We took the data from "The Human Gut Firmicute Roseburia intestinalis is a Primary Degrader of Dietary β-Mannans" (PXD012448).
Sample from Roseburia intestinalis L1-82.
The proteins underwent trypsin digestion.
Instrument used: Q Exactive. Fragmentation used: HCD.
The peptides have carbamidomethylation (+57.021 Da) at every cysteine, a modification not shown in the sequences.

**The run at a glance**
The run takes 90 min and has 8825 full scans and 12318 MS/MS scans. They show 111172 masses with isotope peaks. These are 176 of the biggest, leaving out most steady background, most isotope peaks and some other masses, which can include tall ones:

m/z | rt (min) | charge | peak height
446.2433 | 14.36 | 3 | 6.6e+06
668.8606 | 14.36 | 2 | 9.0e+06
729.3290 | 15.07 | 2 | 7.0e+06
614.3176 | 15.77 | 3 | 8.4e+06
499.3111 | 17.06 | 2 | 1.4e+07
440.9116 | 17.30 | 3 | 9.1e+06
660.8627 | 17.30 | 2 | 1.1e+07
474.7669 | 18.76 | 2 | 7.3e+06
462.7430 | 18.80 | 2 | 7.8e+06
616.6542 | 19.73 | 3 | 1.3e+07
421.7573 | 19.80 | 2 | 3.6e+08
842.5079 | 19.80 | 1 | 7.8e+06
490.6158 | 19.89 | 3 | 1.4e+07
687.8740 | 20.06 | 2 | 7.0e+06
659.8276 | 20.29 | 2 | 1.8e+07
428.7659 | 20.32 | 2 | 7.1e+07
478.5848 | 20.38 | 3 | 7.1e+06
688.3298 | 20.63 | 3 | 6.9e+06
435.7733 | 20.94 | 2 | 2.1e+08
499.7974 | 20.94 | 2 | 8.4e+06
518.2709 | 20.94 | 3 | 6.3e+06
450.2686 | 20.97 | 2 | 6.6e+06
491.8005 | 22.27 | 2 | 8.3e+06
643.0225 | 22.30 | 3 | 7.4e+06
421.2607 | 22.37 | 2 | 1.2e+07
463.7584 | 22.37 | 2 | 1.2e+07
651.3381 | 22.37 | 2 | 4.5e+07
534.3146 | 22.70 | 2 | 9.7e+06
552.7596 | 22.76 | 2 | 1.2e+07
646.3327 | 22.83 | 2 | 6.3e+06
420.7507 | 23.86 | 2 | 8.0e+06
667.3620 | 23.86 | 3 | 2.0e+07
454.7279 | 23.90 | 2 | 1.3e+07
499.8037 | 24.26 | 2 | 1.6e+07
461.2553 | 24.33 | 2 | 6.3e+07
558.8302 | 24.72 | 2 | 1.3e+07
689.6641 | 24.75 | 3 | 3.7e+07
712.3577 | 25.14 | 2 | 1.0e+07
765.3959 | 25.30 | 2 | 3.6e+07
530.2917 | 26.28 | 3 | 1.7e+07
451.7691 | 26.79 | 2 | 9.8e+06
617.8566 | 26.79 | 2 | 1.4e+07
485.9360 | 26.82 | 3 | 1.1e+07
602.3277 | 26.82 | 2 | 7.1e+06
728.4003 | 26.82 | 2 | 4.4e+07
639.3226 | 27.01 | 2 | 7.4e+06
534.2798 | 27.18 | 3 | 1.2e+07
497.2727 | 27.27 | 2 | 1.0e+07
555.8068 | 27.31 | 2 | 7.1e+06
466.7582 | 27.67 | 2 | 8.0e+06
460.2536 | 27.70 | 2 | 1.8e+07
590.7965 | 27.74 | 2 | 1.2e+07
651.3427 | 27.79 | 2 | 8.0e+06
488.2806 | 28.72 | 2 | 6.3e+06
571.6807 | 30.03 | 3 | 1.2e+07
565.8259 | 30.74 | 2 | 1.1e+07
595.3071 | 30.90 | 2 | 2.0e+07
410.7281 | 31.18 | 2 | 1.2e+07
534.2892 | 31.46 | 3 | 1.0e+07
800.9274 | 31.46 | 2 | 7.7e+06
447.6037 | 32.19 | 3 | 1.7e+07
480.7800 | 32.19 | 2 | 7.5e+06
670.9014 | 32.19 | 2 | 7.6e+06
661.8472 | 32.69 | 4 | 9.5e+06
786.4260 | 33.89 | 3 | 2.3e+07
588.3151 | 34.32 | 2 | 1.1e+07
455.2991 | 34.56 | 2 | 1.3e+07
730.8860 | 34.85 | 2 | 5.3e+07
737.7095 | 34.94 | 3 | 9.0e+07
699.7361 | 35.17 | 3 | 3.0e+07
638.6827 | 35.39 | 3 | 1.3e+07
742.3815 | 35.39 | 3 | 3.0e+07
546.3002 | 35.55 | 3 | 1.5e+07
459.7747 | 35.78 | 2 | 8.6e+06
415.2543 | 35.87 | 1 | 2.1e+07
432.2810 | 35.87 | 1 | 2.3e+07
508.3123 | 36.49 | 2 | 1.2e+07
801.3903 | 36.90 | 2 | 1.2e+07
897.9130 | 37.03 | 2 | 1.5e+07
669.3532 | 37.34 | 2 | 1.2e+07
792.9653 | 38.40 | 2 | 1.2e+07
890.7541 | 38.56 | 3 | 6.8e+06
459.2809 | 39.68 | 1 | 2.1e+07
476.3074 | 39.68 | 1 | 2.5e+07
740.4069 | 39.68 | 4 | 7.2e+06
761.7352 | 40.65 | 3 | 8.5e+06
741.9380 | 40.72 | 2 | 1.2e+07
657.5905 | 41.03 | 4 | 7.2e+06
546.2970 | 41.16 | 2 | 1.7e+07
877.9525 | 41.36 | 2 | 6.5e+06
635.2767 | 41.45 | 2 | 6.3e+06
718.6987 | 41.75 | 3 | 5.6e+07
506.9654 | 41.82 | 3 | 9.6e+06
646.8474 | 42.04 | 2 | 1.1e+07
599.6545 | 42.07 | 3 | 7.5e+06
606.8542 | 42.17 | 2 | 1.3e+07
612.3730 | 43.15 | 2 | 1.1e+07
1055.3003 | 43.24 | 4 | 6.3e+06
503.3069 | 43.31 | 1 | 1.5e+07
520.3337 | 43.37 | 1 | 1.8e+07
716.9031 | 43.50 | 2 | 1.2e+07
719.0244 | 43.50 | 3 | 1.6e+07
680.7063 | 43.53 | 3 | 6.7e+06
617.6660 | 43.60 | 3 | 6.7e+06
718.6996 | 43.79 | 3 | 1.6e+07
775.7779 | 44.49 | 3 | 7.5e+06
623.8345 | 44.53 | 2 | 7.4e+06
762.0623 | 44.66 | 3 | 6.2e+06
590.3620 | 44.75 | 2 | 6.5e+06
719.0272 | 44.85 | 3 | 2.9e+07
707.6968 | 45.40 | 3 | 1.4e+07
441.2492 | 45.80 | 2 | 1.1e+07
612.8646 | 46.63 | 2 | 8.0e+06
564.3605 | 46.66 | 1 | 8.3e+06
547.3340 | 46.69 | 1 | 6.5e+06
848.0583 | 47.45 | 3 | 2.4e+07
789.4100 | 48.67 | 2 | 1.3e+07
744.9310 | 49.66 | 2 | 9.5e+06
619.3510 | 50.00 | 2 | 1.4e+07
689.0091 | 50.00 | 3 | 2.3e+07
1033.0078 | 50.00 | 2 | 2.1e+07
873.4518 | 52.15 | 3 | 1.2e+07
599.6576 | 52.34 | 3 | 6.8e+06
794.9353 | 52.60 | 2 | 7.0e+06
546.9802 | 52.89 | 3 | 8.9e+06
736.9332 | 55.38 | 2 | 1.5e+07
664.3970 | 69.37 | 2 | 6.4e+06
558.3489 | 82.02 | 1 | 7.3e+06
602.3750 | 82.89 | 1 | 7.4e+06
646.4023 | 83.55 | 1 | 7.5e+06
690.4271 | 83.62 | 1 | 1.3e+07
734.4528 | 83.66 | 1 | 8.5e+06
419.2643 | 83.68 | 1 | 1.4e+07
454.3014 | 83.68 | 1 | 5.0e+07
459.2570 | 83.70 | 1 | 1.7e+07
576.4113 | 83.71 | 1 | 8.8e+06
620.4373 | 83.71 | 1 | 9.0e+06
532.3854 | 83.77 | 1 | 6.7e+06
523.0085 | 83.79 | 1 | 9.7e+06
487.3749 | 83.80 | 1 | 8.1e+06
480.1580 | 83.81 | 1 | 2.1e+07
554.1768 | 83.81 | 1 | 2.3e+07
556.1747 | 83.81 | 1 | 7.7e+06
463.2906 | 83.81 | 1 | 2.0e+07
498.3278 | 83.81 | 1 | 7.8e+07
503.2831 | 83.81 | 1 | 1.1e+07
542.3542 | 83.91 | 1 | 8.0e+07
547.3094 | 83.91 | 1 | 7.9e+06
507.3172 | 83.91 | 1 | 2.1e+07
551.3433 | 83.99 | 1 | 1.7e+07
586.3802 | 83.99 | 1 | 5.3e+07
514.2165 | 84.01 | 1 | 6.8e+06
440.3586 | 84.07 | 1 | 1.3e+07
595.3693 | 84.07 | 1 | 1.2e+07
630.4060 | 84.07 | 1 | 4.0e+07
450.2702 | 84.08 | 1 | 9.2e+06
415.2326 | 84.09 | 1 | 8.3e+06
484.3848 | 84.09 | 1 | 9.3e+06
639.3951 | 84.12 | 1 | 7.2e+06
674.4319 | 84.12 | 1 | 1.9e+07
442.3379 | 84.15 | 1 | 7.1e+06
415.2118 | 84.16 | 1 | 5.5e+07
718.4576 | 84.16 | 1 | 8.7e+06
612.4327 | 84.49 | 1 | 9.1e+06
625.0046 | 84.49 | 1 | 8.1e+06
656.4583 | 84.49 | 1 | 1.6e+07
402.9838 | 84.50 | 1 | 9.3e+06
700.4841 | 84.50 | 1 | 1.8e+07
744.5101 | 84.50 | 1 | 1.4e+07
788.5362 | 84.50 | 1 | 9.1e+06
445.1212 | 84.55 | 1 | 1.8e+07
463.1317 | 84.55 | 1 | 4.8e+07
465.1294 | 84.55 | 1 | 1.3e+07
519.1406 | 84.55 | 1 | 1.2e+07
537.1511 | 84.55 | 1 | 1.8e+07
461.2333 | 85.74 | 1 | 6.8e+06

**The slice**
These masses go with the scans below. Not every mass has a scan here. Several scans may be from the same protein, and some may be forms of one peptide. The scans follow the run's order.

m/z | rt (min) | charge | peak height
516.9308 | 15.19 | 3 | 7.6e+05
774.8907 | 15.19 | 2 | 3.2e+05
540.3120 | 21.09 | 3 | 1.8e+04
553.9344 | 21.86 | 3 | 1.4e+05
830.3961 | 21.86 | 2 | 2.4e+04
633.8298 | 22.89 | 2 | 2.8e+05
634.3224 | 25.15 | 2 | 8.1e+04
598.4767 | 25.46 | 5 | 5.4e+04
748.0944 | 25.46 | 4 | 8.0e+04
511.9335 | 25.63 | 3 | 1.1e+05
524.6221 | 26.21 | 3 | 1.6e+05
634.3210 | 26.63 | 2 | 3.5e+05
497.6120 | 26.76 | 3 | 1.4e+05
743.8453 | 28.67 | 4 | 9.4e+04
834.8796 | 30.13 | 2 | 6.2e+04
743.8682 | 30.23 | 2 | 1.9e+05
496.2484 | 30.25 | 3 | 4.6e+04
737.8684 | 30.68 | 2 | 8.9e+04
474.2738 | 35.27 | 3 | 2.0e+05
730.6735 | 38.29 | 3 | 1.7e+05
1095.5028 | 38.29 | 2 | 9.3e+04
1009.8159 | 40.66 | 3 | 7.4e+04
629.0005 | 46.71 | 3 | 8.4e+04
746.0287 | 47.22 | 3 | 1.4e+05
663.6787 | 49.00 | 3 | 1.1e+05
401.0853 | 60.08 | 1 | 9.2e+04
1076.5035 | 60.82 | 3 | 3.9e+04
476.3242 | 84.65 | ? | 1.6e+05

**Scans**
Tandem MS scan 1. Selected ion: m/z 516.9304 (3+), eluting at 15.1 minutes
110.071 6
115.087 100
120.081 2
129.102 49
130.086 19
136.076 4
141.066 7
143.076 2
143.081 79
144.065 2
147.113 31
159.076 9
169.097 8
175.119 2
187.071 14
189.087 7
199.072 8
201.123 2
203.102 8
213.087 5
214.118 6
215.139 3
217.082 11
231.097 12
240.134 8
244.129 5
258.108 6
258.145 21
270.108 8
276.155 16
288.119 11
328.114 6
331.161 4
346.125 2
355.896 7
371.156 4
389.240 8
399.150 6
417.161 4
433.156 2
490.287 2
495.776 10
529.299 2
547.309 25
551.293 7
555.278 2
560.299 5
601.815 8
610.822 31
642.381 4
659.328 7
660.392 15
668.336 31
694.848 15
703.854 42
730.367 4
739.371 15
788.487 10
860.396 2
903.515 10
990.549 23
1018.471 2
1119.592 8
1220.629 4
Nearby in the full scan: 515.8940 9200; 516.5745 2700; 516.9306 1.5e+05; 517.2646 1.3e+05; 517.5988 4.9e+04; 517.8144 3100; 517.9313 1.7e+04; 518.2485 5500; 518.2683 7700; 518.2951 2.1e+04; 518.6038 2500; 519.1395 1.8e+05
Candidate: AAADTESDKIGTLEK
Conf.: 99%
Peak assignments:
a2	115.087
y1-H2O	129.102
y1-NH3	130.086
internal-GT-H2O	141.066
b2	143.081
y1	147.113
internal-GT	159.076
internal-AD	187.071
internal-DT-CO	189.087
internal-DT-H2O	199.072
internal-TE-CO	203.102
internal-TE-H2O	213.087
b3	214.118
internal-TL	215.139
internal-DT	217.082
internal-TE	231.097
internal-DK	244.129
internal-AAD	258.108
y2-H2O	258.145
internal-ADT-H2O	270.108
y2	276.155
internal-ADT	288.119
internal-DTE-H2O	328.114
internal-SDK	331.161
internal-DTE	346.125
y3	389.240
internal-ADTE	417.161
internal-DTES	433.156
y4	490.287
y9++	495.776
y5-H2O	529.299
y5	547.309
y10-H2O++	551.293
y10++	560.299
y11-H2O++	601.815
y11++	610.822
y6-H2O	642.381
y12-H2O++	659.328
y6	660.392
y12++	668.336
y13-H2O++	694.848
y13++	703.854
y14-H2O++	730.367
y14++	739.371
y7	788.487
y8	903.515
y9	990.549
y10	1119.592
y11	1220.629

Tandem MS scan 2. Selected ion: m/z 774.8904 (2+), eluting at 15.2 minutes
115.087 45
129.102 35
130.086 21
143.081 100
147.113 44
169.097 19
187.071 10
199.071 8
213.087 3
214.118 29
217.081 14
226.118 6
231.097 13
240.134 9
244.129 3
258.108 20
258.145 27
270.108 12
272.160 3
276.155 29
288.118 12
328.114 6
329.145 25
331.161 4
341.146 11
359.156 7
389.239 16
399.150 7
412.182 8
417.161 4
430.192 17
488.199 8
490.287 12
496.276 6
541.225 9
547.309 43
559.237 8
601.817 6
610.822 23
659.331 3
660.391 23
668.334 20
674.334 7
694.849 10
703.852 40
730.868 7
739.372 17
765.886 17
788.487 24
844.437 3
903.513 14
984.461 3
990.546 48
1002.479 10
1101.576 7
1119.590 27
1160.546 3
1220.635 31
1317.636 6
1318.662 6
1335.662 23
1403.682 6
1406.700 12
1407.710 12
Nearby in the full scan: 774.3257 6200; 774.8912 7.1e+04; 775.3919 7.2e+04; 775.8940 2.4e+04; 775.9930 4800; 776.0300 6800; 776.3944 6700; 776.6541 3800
The same neutral mass as scan 1, at another charge and at about the same time. The peaks in common include that scan's y8, y9, y10, y11, y11++, y12++, y13++ and y14++.
Candidate: AAADTESDKIGTLEK
Conf.: 99%
Peak assignments:
a2	115.087
y1-H2O	129.102
y1-NH3	130.086
b2	143.081
y1	147.113
internal-AD	187.071
internal-DT-H2O	199.071
internal-TE-H2O	213.087
b3	214.118
internal-DT	217.081
internal-TE	231.097
internal-DK	244.129
internal-AAD	258.108
y2-H2O	258.145
internal-ADT-H2O	270.108
internal-IGT	272.160
y2	276.155
internal-ADT	288.118
b4	329.145
internal-SDK	331.161
internal-AADT	359.156
y3	389.239
b5-H2O	412.182
internal-ADTE	417.161
b5	430.192
y4	490.287
b6-H2O	541.225
y5	547.309
b6	559.237
y11-H2O++	601.817
y11++	610.822
y12-H2O++	659.331
y6	660.391
y12++	668.334
y13-H2O++	694.849
y13++	703.852
y14++	739.372
precursor-H2O++	765.886
y7	788.487
y8	903.513
b10-H2O	984.461
y9	990.546
b10	1002.479
y10-H2O	1101.576
y10	1119.590
b12	1160.546
y11	1220.635
y12	1335.662
y13	1406.700
y13 13C	1407.710

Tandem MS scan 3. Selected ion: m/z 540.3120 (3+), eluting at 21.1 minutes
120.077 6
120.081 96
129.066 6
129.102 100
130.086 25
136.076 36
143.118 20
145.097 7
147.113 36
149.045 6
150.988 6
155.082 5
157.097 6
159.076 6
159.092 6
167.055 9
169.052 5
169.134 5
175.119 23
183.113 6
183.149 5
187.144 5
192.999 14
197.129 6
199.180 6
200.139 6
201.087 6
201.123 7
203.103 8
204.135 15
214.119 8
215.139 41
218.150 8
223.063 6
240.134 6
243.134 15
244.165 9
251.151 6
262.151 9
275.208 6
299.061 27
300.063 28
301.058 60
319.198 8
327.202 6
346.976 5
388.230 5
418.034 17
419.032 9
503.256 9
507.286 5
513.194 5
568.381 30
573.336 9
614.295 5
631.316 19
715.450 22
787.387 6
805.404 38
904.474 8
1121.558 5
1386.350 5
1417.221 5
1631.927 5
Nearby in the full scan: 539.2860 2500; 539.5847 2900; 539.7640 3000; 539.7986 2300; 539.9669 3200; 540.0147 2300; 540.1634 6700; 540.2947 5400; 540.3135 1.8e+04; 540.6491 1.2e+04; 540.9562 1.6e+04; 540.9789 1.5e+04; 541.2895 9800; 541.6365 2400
Candidate: KIVNLFVGTADDAKK
Conf.: 90%
Peak assignments:
immonium F	120.081
y1-H2O	129.102
y1-NH3	130.086
y1	147.113
y2	275.208
internal-IVN	327.202
b5	568.381
b6	715.450
y8-H2O	787.387
y8	805.404
y9	904.474

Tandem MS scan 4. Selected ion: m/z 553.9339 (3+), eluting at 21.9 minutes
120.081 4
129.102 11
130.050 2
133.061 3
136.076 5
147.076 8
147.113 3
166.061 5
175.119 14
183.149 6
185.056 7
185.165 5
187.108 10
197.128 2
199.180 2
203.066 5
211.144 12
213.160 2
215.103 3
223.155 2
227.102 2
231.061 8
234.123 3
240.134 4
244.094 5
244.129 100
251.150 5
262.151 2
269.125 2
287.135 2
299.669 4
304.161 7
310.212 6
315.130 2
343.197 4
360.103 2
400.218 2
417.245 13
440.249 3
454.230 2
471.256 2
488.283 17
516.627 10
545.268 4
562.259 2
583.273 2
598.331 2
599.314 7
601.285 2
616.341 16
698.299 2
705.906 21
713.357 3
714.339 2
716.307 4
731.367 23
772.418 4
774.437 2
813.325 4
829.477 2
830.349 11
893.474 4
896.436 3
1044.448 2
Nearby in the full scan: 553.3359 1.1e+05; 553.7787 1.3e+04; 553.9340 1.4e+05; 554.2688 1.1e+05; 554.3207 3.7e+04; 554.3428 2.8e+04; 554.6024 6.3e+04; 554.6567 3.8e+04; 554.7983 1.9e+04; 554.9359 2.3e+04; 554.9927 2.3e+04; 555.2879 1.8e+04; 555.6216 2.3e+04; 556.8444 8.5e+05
Candidate: DDEKIDNVDQALER
Conf.: 99%
Peak assignments:
y1	175.119
a2	203.066
b2	231.061
y2-NH3	287.135
y5-H2O++	299.669
y2	304.161
internal-DQA	315.130
b3	360.103
y3-NH3	400.218
y3	417.245
y4-NH3	471.256
y4	488.283
b5-H2O	583.273
y5-H2O	598.331
y5-NH3	599.314
b5	601.285
y5	616.341
b6-H2O	698.299
y6-H2O	713.357
y6-NH3	714.339
b6	716.307
y6	731.367
b7-NH3	813.325
b7	830.349
b9	1044.448

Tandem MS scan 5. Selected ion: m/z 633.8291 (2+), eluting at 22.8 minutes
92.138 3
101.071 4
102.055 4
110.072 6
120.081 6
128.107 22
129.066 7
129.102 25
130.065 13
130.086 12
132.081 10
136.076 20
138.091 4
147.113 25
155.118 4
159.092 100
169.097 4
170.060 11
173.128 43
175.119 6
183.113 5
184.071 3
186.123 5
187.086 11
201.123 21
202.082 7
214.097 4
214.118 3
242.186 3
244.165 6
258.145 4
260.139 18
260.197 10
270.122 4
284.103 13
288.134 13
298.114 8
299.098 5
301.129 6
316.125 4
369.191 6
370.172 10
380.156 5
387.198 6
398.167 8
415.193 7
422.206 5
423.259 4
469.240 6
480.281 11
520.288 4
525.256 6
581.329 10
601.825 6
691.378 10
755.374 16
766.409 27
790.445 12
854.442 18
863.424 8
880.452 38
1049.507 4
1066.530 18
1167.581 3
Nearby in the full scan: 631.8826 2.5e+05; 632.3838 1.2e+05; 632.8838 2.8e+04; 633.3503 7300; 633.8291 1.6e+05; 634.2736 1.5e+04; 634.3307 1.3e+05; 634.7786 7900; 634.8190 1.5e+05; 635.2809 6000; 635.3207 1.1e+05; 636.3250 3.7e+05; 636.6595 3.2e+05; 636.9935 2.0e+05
Candidate: VTWNGQTGYIK
Conf.: 99%
Peak assignments:
immonium Q	101.071
y1-H2O	129.102
y1-NH3	130.086
immonium Y	136.076
y1	147.113
immonium W	159.092
a2	173.128
b2-H2O	183.113
b2	201.123
y2-H2O	242.186
internal-TW-CO	260.139
y2	260.197
internal-TW-H2O	270.122
internal-TW	288.134
internal-WN	301.129
b3-H2O	369.191
y3	423.259
y4	480.281
y9-NH3++	525.256
y5	581.329
y6-H2O	691.378
y7	766.409
y8-NH3	863.424
y8	880.452
y9-NH3	1049.507
y9	1066.530
y10	1167.581
Likely co-fragmented peptide: GGSNVVGYLM(ox)QK (2+, m/z 634.82): b3 202.082, b4 316.125, b5 415.193, y3 422.206, y6 755.374, y7 854.442

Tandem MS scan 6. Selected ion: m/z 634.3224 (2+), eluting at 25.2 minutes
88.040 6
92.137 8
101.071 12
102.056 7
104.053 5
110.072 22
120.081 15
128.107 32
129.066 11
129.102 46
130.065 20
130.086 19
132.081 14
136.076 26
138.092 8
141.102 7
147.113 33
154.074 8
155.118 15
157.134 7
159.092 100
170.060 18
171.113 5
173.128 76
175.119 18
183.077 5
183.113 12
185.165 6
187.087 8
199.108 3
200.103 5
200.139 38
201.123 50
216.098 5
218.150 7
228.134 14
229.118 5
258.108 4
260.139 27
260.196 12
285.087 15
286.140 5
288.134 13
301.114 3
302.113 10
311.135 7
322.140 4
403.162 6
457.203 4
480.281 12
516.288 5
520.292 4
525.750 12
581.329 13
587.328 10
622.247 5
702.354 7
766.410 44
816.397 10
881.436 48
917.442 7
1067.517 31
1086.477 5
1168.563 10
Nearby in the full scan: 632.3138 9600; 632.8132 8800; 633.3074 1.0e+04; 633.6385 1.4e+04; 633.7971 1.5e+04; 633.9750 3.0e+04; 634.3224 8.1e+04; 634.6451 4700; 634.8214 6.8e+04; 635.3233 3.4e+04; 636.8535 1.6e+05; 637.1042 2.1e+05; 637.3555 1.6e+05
Relative to scan 5, the neutral mass is about 0.99 Da heavier. Shared peaks include scan 5's b2, y1, y2, y4, y5 and y7. Moved by the same mass: that scan's y8 to 881.436, y9 to 1067.517, y10 to 1168.563.
Candidate: VTWN(deam)GQTGYIK
Conf.: 99%
Peak assignments:
immonium Q	101.071
y1-H2O	129.102
y1-NH3	130.086
immonium Y	136.076
y1	147.113
immonium W	159.092
a2	173.128
b2-H2O	183.113
b2	201.123
internal-TW-CO	260.139
y2	260.196
internal-TW	288.134
internal-N(deam)GQ	301.114
internal-WN(deam)	302.113
internal-TGY	322.140
internal-TWN(deam)	403.162
y4	480.281
y9-NH3++	525.750
y5	581.329
y7	766.410
y8	881.436
y9	1067.517
y10	1168.563

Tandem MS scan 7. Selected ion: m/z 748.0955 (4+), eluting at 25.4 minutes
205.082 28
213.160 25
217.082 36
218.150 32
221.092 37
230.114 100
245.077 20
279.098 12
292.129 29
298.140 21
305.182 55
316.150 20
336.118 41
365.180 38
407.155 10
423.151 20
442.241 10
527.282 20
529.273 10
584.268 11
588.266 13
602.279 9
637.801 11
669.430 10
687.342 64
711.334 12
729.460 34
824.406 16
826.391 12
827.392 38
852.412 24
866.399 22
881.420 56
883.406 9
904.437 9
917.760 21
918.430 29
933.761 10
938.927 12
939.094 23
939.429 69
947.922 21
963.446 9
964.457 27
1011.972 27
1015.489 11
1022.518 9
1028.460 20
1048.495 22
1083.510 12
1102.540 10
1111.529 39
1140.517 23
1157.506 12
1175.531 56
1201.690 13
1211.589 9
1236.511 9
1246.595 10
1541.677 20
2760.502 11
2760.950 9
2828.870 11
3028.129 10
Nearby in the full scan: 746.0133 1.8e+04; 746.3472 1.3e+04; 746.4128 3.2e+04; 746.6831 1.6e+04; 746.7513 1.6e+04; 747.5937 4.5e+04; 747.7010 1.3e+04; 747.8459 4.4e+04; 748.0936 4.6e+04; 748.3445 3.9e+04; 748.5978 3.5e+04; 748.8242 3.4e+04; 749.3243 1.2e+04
Candidate: TAGYDSLDAAKEDGTAFVFM(ox)GHGTSHSAK selected as M+2
Conf.: 99%
Peak assignments:
internal-ED-CO	217.082
y2	218.150
internal-GY	221.092
b3	230.114
internal-ED	245.077
internal-YD	279.098
internal-AGY	292.129
internal-DSL-H2O	298.140
y3	305.182
internal-DSL	316.150
internal-GYD	336.118
internal-AGYD	407.155
internal-GYDS	423.151
y4	442.241
y5	529.273
y11++	588.266
y12++	637.801
y7	687.342
y13++	711.334
y8	824.406
y24+++	827.392
y9	881.420
y17++	883.406
y18-H2O++	938.927
y27+++	939.094
y27+++ 13C	939.429
y18++	947.922
y10-CH4SO	964.457
y19++	1011.972
y10	1028.460
y11-CH4SO	1111.529
y22++	1140.517
y11-H2O	1157.506
y11	1175.531

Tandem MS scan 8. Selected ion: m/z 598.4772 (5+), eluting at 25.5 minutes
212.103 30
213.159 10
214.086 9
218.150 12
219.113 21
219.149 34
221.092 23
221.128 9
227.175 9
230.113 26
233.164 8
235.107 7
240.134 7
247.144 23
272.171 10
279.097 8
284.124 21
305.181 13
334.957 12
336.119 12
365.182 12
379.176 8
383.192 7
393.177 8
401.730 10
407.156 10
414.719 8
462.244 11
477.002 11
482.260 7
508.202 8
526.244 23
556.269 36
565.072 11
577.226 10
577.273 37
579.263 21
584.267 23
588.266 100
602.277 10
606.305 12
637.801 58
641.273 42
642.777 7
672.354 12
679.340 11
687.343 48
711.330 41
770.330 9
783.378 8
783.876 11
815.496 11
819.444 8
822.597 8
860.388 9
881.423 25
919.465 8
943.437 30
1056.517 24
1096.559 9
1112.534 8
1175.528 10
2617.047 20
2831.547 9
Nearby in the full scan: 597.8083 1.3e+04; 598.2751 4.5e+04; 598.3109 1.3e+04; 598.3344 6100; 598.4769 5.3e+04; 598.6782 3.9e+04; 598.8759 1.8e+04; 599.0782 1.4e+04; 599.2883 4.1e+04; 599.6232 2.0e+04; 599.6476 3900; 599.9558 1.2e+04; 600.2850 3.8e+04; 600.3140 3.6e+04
Candidate: TAGYDSLDAAKEDGTAFVFM(ox)GHGTSHSAK selected as M+1
Conf.: 90%
Peak assignments:
b3-H2O	212.103
y2	218.150
b3	230.113
y3	305.181
internal-GYD	336.119
a4	365.182
b4	393.177
internal-AGYD	407.156
b5	508.202
y11-CH4SO++	556.269
b6-H2O	577.226
y11-H2O++	579.263
y11++	588.266
y12++	637.801
y13-CH4SO++	679.340
y7	687.343
y13++	711.330
y9	881.423
y11	1175.528

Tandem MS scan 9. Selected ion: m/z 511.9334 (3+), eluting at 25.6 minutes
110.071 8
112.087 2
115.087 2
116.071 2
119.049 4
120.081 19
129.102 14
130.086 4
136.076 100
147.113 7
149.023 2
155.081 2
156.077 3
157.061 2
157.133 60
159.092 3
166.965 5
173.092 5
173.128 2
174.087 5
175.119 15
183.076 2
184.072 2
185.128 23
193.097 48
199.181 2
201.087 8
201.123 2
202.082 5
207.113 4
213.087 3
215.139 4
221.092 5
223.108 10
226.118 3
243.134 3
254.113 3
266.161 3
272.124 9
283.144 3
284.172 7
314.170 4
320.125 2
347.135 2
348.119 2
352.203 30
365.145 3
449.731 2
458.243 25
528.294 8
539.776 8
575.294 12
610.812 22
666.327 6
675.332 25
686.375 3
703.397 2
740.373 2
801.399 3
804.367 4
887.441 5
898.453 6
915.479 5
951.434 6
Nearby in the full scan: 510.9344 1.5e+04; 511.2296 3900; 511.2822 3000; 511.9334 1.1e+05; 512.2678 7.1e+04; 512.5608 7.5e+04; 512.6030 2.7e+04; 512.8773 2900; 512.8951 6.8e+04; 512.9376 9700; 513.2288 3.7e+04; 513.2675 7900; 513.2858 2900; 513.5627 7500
Candidate: ALEAAYPDWSVRR
Conf.: 99%
Peak assignments:
immonium R-NH3	112.087
immonium Y	136.076
a2	157.133
immonium W	159.092
internal-EA-CO	173.092
y1	175.119
internal-EA-H2O	183.076
b2	185.128
internal-EA	201.087
internal-PD	213.087
internal-LE-CO	215.139
internal-LE	243.134
internal-EAA-H2O	254.113
internal-EAA	272.124
b3	314.170
y5++	352.203
y7-NH3++	449.731
y7++	458.243
y8++	539.776
y9++	575.294
y10++	610.812
y11-H2O++	666.327
y11++	675.332
y5-NH3	686.375
y5	703.397
y6-NH3	801.399
y7-NH3	898.453
y7	915.479

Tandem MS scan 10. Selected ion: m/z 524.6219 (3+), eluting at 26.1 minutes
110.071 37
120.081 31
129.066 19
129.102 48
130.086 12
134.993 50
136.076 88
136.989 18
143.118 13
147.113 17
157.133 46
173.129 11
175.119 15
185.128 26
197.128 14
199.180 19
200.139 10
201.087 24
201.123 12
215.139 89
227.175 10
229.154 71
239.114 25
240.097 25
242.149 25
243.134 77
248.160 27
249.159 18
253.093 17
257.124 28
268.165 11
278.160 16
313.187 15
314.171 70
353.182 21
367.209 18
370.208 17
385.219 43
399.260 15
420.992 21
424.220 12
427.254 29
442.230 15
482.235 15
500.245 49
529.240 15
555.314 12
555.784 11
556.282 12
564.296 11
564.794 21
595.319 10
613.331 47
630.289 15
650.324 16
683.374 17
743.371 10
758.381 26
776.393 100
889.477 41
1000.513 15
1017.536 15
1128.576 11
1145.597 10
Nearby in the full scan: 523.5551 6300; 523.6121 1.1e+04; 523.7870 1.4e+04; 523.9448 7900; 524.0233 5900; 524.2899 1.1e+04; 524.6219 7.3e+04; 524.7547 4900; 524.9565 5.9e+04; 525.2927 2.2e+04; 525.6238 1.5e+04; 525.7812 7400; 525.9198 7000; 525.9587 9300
Candidate: IEAIQQIYIDHTK
Conf.: 99%
Peak assignments:
immonium H	110.071
y1-H2O	129.102
y1-NH3	130.086
immonium Y	136.076
y1	147.113
internal-AI-CO	157.133
internal-AI	185.128
internal-EA	201.087
a2	215.139
internal-HT	239.114
internal-IQ	242.149
b2	243.134
y2	248.160
internal-DH	253.093
internal-QQ	257.124
internal-AIQ	313.187
b3	314.171
y3-H2O	367.209
internal-IQQ	370.208
y3	385.219
a4	399.260
b4	427.254
internal-EAIQ	442.230
y4-H2O	482.235
y4	500.245
internal-YIDH	529.240
b5	555.314
y9-H2O++	564.296
y5-H2O	595.319
y5	613.331
b6	683.374
y6-H2O	758.381
y6	776.393
y7	889.477
y8-NH3	1000.513
y8	1017.536
y9-NH3	1128.576
y9	1145.597

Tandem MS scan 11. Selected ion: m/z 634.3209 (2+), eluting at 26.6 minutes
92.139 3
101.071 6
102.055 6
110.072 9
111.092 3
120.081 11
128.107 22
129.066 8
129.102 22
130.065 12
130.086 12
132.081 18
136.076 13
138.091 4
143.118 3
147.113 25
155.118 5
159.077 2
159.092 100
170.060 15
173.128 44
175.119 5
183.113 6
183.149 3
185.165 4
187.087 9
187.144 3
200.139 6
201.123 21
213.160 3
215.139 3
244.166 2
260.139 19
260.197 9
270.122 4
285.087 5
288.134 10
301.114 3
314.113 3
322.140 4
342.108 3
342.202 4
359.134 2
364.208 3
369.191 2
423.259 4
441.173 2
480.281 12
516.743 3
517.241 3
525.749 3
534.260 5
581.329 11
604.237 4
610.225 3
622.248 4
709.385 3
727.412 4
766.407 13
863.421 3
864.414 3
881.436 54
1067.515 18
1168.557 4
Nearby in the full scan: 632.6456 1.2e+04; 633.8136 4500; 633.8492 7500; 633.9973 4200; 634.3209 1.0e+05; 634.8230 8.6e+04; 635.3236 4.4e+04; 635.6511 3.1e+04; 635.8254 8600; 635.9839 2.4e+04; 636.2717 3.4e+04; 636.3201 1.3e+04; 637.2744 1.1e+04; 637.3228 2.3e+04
The same precursor as scan 6. Shared peaks include scan 6's y1, y2, y4, y5, y7, y8, y9 and y10.
Candidate: VTWN(deam)GQTGYIK
Conf.: 99%
Peak assignments:
immonium Q	101.071
y1-H2O	129.102
y1-NH3	130.086
immonium Y	136.076
y1	147.113
internal-TG	159.077
immonium W	159.092
a2	173.128
b2-H2O	183.113
b2	201.123
internal-TW-CO	260.139
y2	260.197
internal-TW-H2O	270.122
internal-TW	288.134
internal-N(deam)GQ	301.114
internal-TGY	322.140
internal-WN(deam)G	359.134
b3-H2O	369.191
y3	423.259
y4	480.281
y9-NH3++	525.749
y9++	534.260
y5	581.329
y6	709.385
y7	766.407
y8-H2O	863.421
y8-NH3	864.414
y8	881.436
y9	1067.515
y10	1168.557

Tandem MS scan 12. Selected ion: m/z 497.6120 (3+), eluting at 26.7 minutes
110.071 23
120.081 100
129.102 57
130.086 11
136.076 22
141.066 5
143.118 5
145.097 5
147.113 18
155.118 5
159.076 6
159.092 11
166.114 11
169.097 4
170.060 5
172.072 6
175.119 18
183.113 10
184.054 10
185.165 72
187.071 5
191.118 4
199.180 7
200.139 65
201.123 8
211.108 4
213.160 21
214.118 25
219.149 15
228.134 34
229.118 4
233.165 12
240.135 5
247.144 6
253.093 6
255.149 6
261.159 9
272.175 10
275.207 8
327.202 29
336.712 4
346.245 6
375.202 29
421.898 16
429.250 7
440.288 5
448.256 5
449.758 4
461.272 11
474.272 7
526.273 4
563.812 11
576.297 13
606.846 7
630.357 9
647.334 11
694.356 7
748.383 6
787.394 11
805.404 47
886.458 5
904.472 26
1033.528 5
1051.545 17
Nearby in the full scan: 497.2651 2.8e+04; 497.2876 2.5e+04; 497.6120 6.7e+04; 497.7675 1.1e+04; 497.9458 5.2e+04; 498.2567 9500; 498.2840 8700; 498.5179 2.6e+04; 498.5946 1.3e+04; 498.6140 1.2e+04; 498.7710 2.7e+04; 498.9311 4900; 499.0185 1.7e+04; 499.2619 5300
Against scan 3, this peptide measures about 128.10 Da lighter. Shared peaks include that scan's y1, y2, y8 and y9. Shifted by that mass: scan 3's b5 to 440.288 (b4 here).
Candidate: IVNLFVGTADDAKK
Conf.: 99%
Peak assignments:
immonium F	120.081
y1-H2O	129.102
y1-NH3	130.086
internal-GT-H2O	141.066
y1	147.113
internal-GT	159.076
a2	185.165
internal-AD	187.071
internal-AK	200.139
b2	213.160
internal-VN	214.118
internal-FV-CO	219.149
internal-NL	228.134
internal-LF-CO	233.165
internal-FV	247.144
internal-LF	261.159
y2	275.207
b3	327.202
y3	346.245
internal-NLF	375.202
b4	440.288
y4	461.272
internal-VNLF	474.272
y10++	526.273
y5	576.297
y6	647.334
y7	748.383
y8-H2O	787.394
y8	805.404
y9-H2O	886.458
y9	904.472
y10-H2O	1033.528
y10	1051.545

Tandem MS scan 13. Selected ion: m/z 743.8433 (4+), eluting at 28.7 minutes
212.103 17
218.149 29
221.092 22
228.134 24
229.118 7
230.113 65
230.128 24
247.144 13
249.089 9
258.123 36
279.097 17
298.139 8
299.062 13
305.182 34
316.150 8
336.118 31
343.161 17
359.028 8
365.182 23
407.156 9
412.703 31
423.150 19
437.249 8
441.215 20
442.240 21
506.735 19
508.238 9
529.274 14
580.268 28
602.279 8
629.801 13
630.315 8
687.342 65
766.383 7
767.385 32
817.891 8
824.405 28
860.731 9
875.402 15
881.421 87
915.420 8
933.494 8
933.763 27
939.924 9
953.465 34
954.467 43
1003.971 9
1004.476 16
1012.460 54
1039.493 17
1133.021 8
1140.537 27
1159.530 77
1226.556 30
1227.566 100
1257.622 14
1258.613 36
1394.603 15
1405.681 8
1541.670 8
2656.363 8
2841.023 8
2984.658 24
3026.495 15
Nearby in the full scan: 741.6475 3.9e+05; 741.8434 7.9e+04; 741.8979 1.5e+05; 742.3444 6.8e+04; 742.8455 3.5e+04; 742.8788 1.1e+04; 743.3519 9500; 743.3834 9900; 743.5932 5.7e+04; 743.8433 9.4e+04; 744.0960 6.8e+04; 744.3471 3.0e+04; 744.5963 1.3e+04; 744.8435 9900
Candidate: TAGYDSLDAAKEDGTAFVFMGHGTSHSAK selected as M+1
Conf.: 99%
Peak assignments:
b3-H2O	212.103
y2	218.149
internal-GY	221.092
internal-LD	229.118
b3	230.113
internal-FV	247.144
internal-YD	279.097
internal-DSL-H2O	298.139
y3	305.182
internal-DSL	316.150
internal-GYD	336.118
internal-AGYD	407.156
y8++	412.703
internal-GYDS	423.150
y9++	441.215
y4	442.240
y10++	506.735
y5	529.274
y11++	580.268
y12++	629.801
y6	630.315
y7	687.342
y16++	817.891
y8	824.405
y17++	875.402
y9	881.421
y27+++	933.763
y18++	939.924
y19++	1003.971
y19++ 13C	1004.476
y10	1012.460
y20++	1039.493
y11	1159.530
b14	1394.603

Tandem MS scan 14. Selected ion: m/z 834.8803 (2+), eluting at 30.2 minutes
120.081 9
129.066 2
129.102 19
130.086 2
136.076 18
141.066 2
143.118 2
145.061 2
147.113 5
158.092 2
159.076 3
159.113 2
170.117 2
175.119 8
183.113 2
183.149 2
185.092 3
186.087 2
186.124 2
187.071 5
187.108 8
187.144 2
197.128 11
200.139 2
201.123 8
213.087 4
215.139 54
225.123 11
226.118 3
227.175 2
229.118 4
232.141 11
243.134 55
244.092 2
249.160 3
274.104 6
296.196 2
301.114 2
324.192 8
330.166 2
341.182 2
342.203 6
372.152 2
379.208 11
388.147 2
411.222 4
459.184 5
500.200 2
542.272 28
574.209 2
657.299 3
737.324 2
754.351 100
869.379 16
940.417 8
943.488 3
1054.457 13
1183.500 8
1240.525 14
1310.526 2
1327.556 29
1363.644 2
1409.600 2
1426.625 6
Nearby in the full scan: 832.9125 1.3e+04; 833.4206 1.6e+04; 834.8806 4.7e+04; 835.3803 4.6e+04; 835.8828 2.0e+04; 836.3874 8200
Candidate: ELVSGENADPDYFGR
Conf.: 99%
Peak assignments:
immonium F	120.081
immonium Y	136.076
internal-SG	145.061
y1-NH3	158.092
internal-GE-CO	159.076
internal-VS-CO	159.113
y1	175.119
internal-DP-CO	185.092
internal-NA	186.087
internal-GE	187.071
internal-VS	187.108
internal-DP	213.087
a2	215.139
b2-H2O	225.123
y2	232.141
b2	243.134
internal-EN	244.092
internal-SGE	274.104
internal-GEN	301.114
b3-H2O	324.192
b3	342.203
internal-GENA	372.152
y3	379.208
internal-SGEN	388.147
b4-H2O	411.222
y4	542.272
y5	657.299
y6-NH3	737.324
y6	754.351
y7	869.379
y8	940.417
y9	1054.457
y10	1183.500
y11	1240.525
y12-NH3	1310.526
y12	1327.556
y13-NH3	1409.600
y13	1426.625

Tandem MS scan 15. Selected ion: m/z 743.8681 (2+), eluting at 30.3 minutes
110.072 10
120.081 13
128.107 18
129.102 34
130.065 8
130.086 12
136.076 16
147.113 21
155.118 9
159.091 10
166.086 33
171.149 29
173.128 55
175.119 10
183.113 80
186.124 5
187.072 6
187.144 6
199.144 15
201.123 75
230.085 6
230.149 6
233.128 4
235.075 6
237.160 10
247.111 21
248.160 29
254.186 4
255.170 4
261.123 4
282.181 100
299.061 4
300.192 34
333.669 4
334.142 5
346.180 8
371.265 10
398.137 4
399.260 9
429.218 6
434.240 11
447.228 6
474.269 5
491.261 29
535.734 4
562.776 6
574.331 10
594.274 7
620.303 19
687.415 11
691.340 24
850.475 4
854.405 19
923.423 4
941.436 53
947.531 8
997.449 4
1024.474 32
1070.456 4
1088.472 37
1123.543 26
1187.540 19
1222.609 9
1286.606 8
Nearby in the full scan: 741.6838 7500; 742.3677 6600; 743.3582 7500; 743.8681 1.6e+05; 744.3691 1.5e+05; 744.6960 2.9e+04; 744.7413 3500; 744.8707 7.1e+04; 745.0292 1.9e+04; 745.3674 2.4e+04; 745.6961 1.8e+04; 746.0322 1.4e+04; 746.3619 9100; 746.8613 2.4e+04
Candidate: VTVVM(ox)SYAEGWTK
Conf.: 99%
Peak assignments:
y1-H2O	129.102
y1-NH3	130.086
immonium Y	136.076
y1	147.113
immonium W	159.091
internal-VV-CO	171.149
a2	173.128
b2-H2O	183.113
internal-VV	199.144
b2	201.123
y2-H2O	230.149
internal-M(ox)S	235.075
internal-VM(ox)	247.111
y2	248.160
b3-H2O	282.181
b3	300.192
internal-VM(ox)S	334.142
internal-VVM(ox)	346.180
a4	371.265
internal-M(ox)SY	398.137
b4	399.260
y3	434.240
internal-TVVM(ox)	447.228
y4	491.261
y9-H2O++	535.734
y10++	594.274
y5	620.303
y6	691.340
y7	854.405
y8-H2O	923.423
y8	941.436
y9-CH4SO	1024.474
y9-H2O	1070.456
y9	1088.472
y10-CH4SO	1123.543
y10	1187.540
y11-CH4SO	1222.609
y11	1286.606
Likely co-fragmented peptide: ADEGKFYETENPYLQTAVR (3+, m/z 744.36): y1 175.119, b2 187.072, y5 574.331, y6 687.415, y7 850.475, y8 947.531

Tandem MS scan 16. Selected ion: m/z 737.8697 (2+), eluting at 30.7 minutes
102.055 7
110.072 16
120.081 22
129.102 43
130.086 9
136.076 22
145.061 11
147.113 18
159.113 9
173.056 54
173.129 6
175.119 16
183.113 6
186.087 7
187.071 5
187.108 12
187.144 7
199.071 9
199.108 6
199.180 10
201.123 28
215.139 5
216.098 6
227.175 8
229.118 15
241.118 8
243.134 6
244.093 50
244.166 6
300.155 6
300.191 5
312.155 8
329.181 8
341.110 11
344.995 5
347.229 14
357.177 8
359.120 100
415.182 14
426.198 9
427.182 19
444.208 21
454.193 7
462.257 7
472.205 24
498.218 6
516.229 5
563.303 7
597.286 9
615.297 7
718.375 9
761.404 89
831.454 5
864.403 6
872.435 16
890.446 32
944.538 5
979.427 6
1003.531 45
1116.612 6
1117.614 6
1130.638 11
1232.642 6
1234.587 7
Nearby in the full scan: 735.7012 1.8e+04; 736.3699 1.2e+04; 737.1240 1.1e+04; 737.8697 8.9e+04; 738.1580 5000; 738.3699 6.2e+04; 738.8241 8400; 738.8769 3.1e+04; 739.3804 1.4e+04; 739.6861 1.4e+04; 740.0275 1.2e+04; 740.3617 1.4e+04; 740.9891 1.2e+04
Candidate: DGADILEPTTDTVK
Conf.: 99%
Peak assignments:
immonium E	102.055
y1-H2O	129.102
y1-NH3	130.086
a2	145.061
y1	147.113
b2	173.056
internal-TV-CO	173.129
internal-TV-H2O	183.113
internal-AD	187.071
internal-PT	199.108
internal-IL-CO	199.180
internal-TV	201.123
internal-LE-CO	215.139
a3	216.098
internal-IL	227.175
internal-DI	229.118
internal-LE	243.134
b3	244.093
internal-ADI	300.155
b4-H2O	341.110
y3	347.229
internal-GADI	357.177
b4	359.120
internal-PTTD	415.182
a5	444.208
b5-H2O	454.193
y4	462.257
b5	472.205
internal-PTTDT	516.229
y5	563.303
internal-PTTDTV	615.297
y7	761.404
y8-H2O	872.435
y8	890.446
y9	1003.531
y10	1116.612
y10 13C	1117.614

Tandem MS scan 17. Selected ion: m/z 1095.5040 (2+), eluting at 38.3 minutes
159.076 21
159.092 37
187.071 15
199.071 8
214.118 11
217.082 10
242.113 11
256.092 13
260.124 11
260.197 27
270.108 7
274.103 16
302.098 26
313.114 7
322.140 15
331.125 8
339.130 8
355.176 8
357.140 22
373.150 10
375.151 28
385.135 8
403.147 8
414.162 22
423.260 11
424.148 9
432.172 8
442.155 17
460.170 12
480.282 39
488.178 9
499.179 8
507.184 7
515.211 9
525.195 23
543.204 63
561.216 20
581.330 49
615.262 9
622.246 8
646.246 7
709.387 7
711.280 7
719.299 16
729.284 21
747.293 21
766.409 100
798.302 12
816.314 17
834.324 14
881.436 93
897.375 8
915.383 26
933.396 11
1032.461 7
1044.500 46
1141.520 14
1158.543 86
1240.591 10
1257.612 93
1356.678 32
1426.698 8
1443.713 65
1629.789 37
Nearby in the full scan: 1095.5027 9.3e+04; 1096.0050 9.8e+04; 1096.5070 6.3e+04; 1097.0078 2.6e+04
Candidate: TGTDGEWSVVNYN(deam)GQTGYIK
Conf.: 99%
Peak assignments:
b2	159.076
immonium W	159.092
internal-GE	187.071
internal-TD-H2O	199.071
internal-VN	214.118
internal-TD	217.082
b3-H2O	242.113
internal-GTD-H2O	256.092
b3	260.124
y2	260.197
internal-GTD	274.103
internal-DGE	302.098
internal-TGY	322.140
internal-GTDG	331.125
b4-H2O	357.140
internal-GEW	373.150
b4	375.151
internal-TDGE	403.147
b5-H2O	414.162
y3	423.260
b5	432.172
y4	480.282
internal-DGEW	488.178
b6-H2O	543.204
b6	561.216
y5	581.330
y6	709.387
a7	719.299
b7-H2O	729.284
b7	747.293
y7	766.409
b8-H2O	816.314
b8	834.324
y8	881.436
b9-H2O	915.383
b9	933.396
b10	1032.461
y9	1044.500
y10-NH3	1141.520
y10	1158.543
y11-NH3	1240.591
y11	1257.612
y12	1356.678
y13	1443.713
y14	1629.789

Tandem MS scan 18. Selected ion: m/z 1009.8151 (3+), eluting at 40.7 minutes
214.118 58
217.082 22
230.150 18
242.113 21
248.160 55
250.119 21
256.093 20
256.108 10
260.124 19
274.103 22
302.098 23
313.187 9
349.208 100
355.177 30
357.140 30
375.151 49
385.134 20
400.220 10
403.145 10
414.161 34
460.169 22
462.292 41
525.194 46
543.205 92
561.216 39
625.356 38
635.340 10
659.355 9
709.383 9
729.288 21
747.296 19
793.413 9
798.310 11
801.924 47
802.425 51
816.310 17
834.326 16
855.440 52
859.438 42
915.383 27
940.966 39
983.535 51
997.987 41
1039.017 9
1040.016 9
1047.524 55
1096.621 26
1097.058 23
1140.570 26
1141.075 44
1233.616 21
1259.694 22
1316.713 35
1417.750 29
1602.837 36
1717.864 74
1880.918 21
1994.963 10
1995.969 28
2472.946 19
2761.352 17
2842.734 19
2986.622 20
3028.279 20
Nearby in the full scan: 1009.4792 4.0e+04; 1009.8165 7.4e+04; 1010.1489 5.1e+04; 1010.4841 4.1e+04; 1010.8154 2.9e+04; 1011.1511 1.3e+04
Candidate: TGTDGEWSVVNYN(deam)GQTGYIKTEYLTTK selected as M+1
Conf.: 90%
Peak assignments:
internal-VN	214.118
internal-TD	217.082
y2-H2O	230.150
b3-H2O	242.113
y2	248.160
internal-GTD-H2O	256.093
b3	260.124
internal-GTD	274.103
internal-DGE	302.098
internal-VVN	313.187
y3	349.208
b4-H2O	357.140
b4	375.151
internal-SVVN	400.220
internal-TDGE	403.145
b5-H2O	414.161
y4	462.292
b6-H2O	543.205
b6	561.216
y5	625.356
y12++	709.383
b7-H2O	729.288
b7	747.296
y14-NH3++	793.413
y14++	801.924
y14++ 13C	802.425
b8-H2O	816.310
b8	834.326
y7	855.440
y15++	859.438
b9-H2O	915.383
y16++	940.966
y8	983.535
y17++	997.987
y18-NH3++	1039.017
y18++	1047.524
y9	1096.621
y19++	1097.058
y20++	1140.570
y20++ 13C	1141.075
y21++	1233.616
y10	1259.694
y11	1316.713
y12	1417.750
y14	1602.837
y15	1717.864
y16	1880.918
y17	1994.963
y17 13C	1995.969

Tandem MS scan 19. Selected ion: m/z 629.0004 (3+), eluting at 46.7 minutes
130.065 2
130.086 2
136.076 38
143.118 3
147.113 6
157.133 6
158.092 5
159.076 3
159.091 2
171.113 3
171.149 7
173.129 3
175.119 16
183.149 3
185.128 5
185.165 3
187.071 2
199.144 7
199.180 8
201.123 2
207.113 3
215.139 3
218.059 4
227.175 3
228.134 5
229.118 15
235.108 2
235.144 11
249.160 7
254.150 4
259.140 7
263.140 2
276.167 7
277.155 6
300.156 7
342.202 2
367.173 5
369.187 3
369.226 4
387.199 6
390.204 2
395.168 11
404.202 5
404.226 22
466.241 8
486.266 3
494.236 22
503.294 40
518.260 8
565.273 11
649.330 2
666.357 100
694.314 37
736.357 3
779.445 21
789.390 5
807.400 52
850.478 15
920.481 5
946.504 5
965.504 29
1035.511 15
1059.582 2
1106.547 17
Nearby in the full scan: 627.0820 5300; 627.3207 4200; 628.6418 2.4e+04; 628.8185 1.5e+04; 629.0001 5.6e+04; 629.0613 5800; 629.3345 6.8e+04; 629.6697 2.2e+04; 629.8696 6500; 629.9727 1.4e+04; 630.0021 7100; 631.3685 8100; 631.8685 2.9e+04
Candidate: AADHVAELIDAIYVQTR
Conf.: 99%
Peak assignments:
immonium Y	136.076
internal-VA-CO	143.118
internal-AI-CO	157.133
y1-NH3	158.092
internal-AD-CO	159.076
internal-VA	171.113
y1	175.119
internal-AI	185.128
internal-AD	187.071
internal-LI-CO	199.180
internal-ID-CO	201.123
internal-LI	227.175
internal-VQ	228.134
internal-ID	229.118
internal-YV-CO	235.144
internal-IY-CO	249.160
y2-NH3	259.140
internal-YV	263.140
y2	276.167
internal-IY	277.155
internal-VAE	300.156
internal-LID	342.202
a4	367.173
y3-NH3	387.199
b4	395.168
b8++	404.202
y3	404.226
a5	466.241
y4-NH3	486.266
b5	494.236
y4	503.294
b10++	518.260
b6	565.273
y5-NH3	649.330
y5	666.357
b7	694.314
y6	779.445
b8-H2O	789.390
b8	807.400
y7	850.478
b9	920.481
y8	965.504
b10	1035.511
b11	1106.547

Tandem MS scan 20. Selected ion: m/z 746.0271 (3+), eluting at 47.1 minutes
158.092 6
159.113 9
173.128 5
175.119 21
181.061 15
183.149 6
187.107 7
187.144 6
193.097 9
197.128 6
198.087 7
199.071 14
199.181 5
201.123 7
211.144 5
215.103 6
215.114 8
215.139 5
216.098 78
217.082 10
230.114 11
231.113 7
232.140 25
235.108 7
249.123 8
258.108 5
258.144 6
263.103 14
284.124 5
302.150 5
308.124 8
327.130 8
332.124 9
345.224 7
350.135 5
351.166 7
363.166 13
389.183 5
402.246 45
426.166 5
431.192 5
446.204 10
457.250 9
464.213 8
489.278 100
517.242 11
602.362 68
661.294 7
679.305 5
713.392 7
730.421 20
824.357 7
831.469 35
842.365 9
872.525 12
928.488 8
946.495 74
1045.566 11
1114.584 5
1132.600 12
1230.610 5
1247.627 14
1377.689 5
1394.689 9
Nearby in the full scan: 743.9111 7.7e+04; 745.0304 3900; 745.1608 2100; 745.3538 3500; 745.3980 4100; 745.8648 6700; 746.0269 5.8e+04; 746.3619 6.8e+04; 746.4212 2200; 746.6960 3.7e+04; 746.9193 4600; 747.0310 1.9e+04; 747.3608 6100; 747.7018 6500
Candidate: SQFTASGYFDSVDTQISGLGR
Conf.: 99%
Peak assignments:
y1-NH3	158.092
internal-SV-CO	159.113
internal-IS-CO	173.128
y1	175.119
internal-SV	187.107
b2-H2O	198.087
b2-NH3	199.071
internal-IS	201.123
internal-VD	215.103
y2-NH3	215.114
b2	216.098
internal-DT	217.082
internal-TQ	230.114
internal-FT-H2O	231.113
y2	232.140
internal-FD-CO	235.108
internal-FT	249.123
internal-ISG	258.144
internal-FD	263.103
internal-SGY	308.124
internal-FDS-H2O	332.124
y3	345.224
internal-FDS	350.135
b3	363.166
y4	402.246
internal-YFD	426.166
b4-H2O	446.204
b4	464.213
y5	489.278
b5-H2O	517.242
y6	602.362
b7-H2O	661.294
b7	679.305
y7-NH3	713.392
y7	730.421
b8-H2O	824.357
y8	831.469
b8	842.365
y9-H2O	928.488
y9	946.495
y10	1045.566
y11-H2O	1114.584
y11	1132.600
y12	1247.627
y13	1394.689

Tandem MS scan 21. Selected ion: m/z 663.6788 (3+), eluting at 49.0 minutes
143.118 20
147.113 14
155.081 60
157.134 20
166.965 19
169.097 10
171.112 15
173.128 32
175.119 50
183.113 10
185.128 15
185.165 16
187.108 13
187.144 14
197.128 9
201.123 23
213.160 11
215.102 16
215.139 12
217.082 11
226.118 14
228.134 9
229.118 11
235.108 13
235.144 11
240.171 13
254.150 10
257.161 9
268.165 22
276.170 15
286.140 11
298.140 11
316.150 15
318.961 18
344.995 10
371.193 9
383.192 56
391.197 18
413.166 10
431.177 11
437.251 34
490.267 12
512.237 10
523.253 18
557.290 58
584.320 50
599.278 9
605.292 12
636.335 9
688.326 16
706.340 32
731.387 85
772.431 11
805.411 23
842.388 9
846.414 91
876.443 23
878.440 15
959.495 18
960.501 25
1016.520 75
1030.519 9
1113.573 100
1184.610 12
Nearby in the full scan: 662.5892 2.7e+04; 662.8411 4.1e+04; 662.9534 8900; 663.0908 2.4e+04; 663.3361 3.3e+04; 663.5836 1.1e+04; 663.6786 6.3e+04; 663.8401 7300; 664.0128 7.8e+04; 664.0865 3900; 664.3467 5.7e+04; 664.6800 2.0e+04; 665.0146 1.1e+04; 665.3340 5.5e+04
Candidate: FKDVDTVAPGLDFFYVR
Conf.: 99%
Peak assignments:
internal-VA-CO	143.118
internal-PG	155.081
internal-AP	169.097
internal-VA	171.112
internal-TV-CO	173.128
y1	175.119
internal-TV-H2O	183.113
internal-DV-CO	187.108
internal-TV	201.123
internal-DV	215.102
internal-DT	217.082
internal-APG	226.118
internal-LD	229.118
y2-NH3	257.161
internal-VAP	268.165
b2	276.170
internal-GLD	286.140
internal-VDT-H2O	298.140
internal-VDT	316.150
internal-PGLD	383.192
b3	391.197
internal-DVDT	431.177
y3	437.251
b4	490.267
internal-LDFF	523.253
y9++	557.290
y4	584.320
b5	605.292
b6-H2O	688.326
b6	706.340
y5	731.387
b7	805.411
y6	846.414
b8	876.443
y7	959.495
y8	1016.520
b10	1030.519
y9	1113.573
y10	1184.610

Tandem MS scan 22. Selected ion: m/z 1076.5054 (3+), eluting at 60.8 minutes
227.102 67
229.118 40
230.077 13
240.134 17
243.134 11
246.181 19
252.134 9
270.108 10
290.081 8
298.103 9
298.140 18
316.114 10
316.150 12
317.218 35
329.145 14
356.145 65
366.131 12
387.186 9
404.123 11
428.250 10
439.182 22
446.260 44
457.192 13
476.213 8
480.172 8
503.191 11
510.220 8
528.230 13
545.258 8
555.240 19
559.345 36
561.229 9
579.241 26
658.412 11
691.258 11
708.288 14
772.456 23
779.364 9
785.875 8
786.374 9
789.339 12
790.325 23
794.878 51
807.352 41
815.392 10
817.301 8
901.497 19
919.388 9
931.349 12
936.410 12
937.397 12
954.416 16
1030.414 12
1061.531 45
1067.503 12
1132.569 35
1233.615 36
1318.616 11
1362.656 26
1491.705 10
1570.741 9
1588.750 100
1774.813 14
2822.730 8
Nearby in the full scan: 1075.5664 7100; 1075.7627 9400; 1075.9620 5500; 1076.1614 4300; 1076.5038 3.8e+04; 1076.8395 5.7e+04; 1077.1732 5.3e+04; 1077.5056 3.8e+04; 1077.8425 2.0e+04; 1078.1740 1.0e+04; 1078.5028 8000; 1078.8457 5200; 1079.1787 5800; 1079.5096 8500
Candidate: DLSYDNVFIGTVEGEPEETACENVIEAVK
Conf.: 99%
Peak assignments:
internal-EP	227.102
b2	229.118
internal-DN	230.077
internal-IE	243.134
y2	246.181
internal-CE	290.081
internal-EGE-H2O	298.103
b3-H2O	298.140
internal-EGE	316.114
b3	316.150
y3	317.218
internal-DNV	329.145
internal-EPE	356.145
internal-SYD	366.131
internal-GTVE	387.186
internal-CEN	404.123
y4-H2O	428.250
y4	446.260
internal-PEET	457.192
internal-DNVF	476.213
internal-SYDN	480.172
internal-CENV	503.191
internal-PEETA	528.230
y5	559.345
y6	658.412
b6-NH3	691.258
b6	708.288
y7	772.456
y14-H2O++	785.875
y14-H2O++ 13C	786.374
b7-H2O	789.339
b7-NH3	790.325
y14++	794.878
b7	807.352
y8	901.497
b8-H2O	936.410
b8-NH3	937.397
b8	954.416
y9	1061.531
b9	1067.503
y10	1132.569
y11	1233.615
y12	1362.656
y13	1491.705
y14-H2O	1570.741
y14	1588.750
y16	1774.813

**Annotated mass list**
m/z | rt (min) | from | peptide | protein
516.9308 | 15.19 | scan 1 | AAADTESDKIGTLEK | SH3 domain protein (C7GCC0)
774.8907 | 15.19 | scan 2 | AAADTESDKIGTLEK | SH3 domain protein (C7GCC0)
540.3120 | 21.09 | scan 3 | KIVNLFVGTADDAKK | cbiK
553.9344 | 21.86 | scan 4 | DDEKIDNVDQALER | cbiK
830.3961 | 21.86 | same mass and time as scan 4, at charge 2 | DDEKIDNVDQALER | cbiK
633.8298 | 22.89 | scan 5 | VTWNGQTGYIK | SH3 domain protein (C7GCC0)
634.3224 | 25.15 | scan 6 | VTWN(deam)GQTGYIK | SH3 domain protein (C7GCC0)
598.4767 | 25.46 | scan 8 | TAGYDSLDAAKEDGTAFVFM(ox)GHGTSHSAK selected as M+1 | cbiK
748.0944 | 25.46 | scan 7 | TAGYDSLDAAKEDGTAFVFM(ox)GHGTSHSAK selected as M+2 | cbiK
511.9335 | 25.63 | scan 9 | ALEAAYPDWSVRR | cbiK
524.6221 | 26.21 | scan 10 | IEAIQQIYIDHTK | cbiK
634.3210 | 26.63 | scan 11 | VTWN(deam)GQTGYIK | SH3 domain protein (C7GCC0)
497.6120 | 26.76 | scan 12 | IVNLFVGTADDAKK | cbiK
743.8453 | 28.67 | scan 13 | TAGYDSLDAAKEDGTAFVFMGHGTSHSAK selected as M+1 | cbiK
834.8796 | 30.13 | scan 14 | ELVSGENADPDYFGR | cbiK
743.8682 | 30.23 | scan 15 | VTVVM(ox)SYAEGWTK | SH3 domain protein (C7GCC0)
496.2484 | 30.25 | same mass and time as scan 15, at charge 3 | VTVVM(ox)SYAEGWTK | SH3 domain protein (C7GCC0)
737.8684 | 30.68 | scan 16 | DGADILEPTTDTVK | cbiK
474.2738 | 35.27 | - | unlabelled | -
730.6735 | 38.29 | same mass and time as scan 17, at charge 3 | TGTDGEWSVVNYN(deam)GQTGYIK | SH3 domain protein (C7GCC0)
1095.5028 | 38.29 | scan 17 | TGTDGEWSVVNYN(deam)GQTGYIK | SH3 domain protein (C7GCC0)
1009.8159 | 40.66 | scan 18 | TGTDGEWSVVNYN(deam)GQTGYIKTEYLTTK selected as M+1 | SH3 domain protein (C7GCC0)
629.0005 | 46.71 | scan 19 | AADHVAELIDAIYVQTR | cbiK
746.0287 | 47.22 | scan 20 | SQFTASGYFDSVDTQISGLGR | cbiK
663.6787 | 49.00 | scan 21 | FKDVDTVAPGLDFFYVR | SH3 domain protein (C7GCC0)
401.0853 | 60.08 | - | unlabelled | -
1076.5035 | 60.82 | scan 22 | DLSYDNVFIGTVEGEPEETACENVIEAVK | cbiK
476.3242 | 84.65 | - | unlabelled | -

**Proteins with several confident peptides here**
- Scans 1, 2, 5, 6, 11, 15, 17, 18 and 21: 6 peptides of SH3 domain protein (RIL182_01722, C7GCC0). These scans cover residues 165-181, 319-333, 340-366 and 421-444 of its 449 residues.
- Scans 3, 4, 7, 8, 9, 10, 12, 13, 14, 16, 19, 20 and 22: 11 peptides of Cobalt chelatase (CbiK) (cbiK, C7GBL6). These scans cover residues 71-87, 111-125, 169-181, 196-209, 283-311, 323-351, 385-418 and 485-513 of its 562 residues.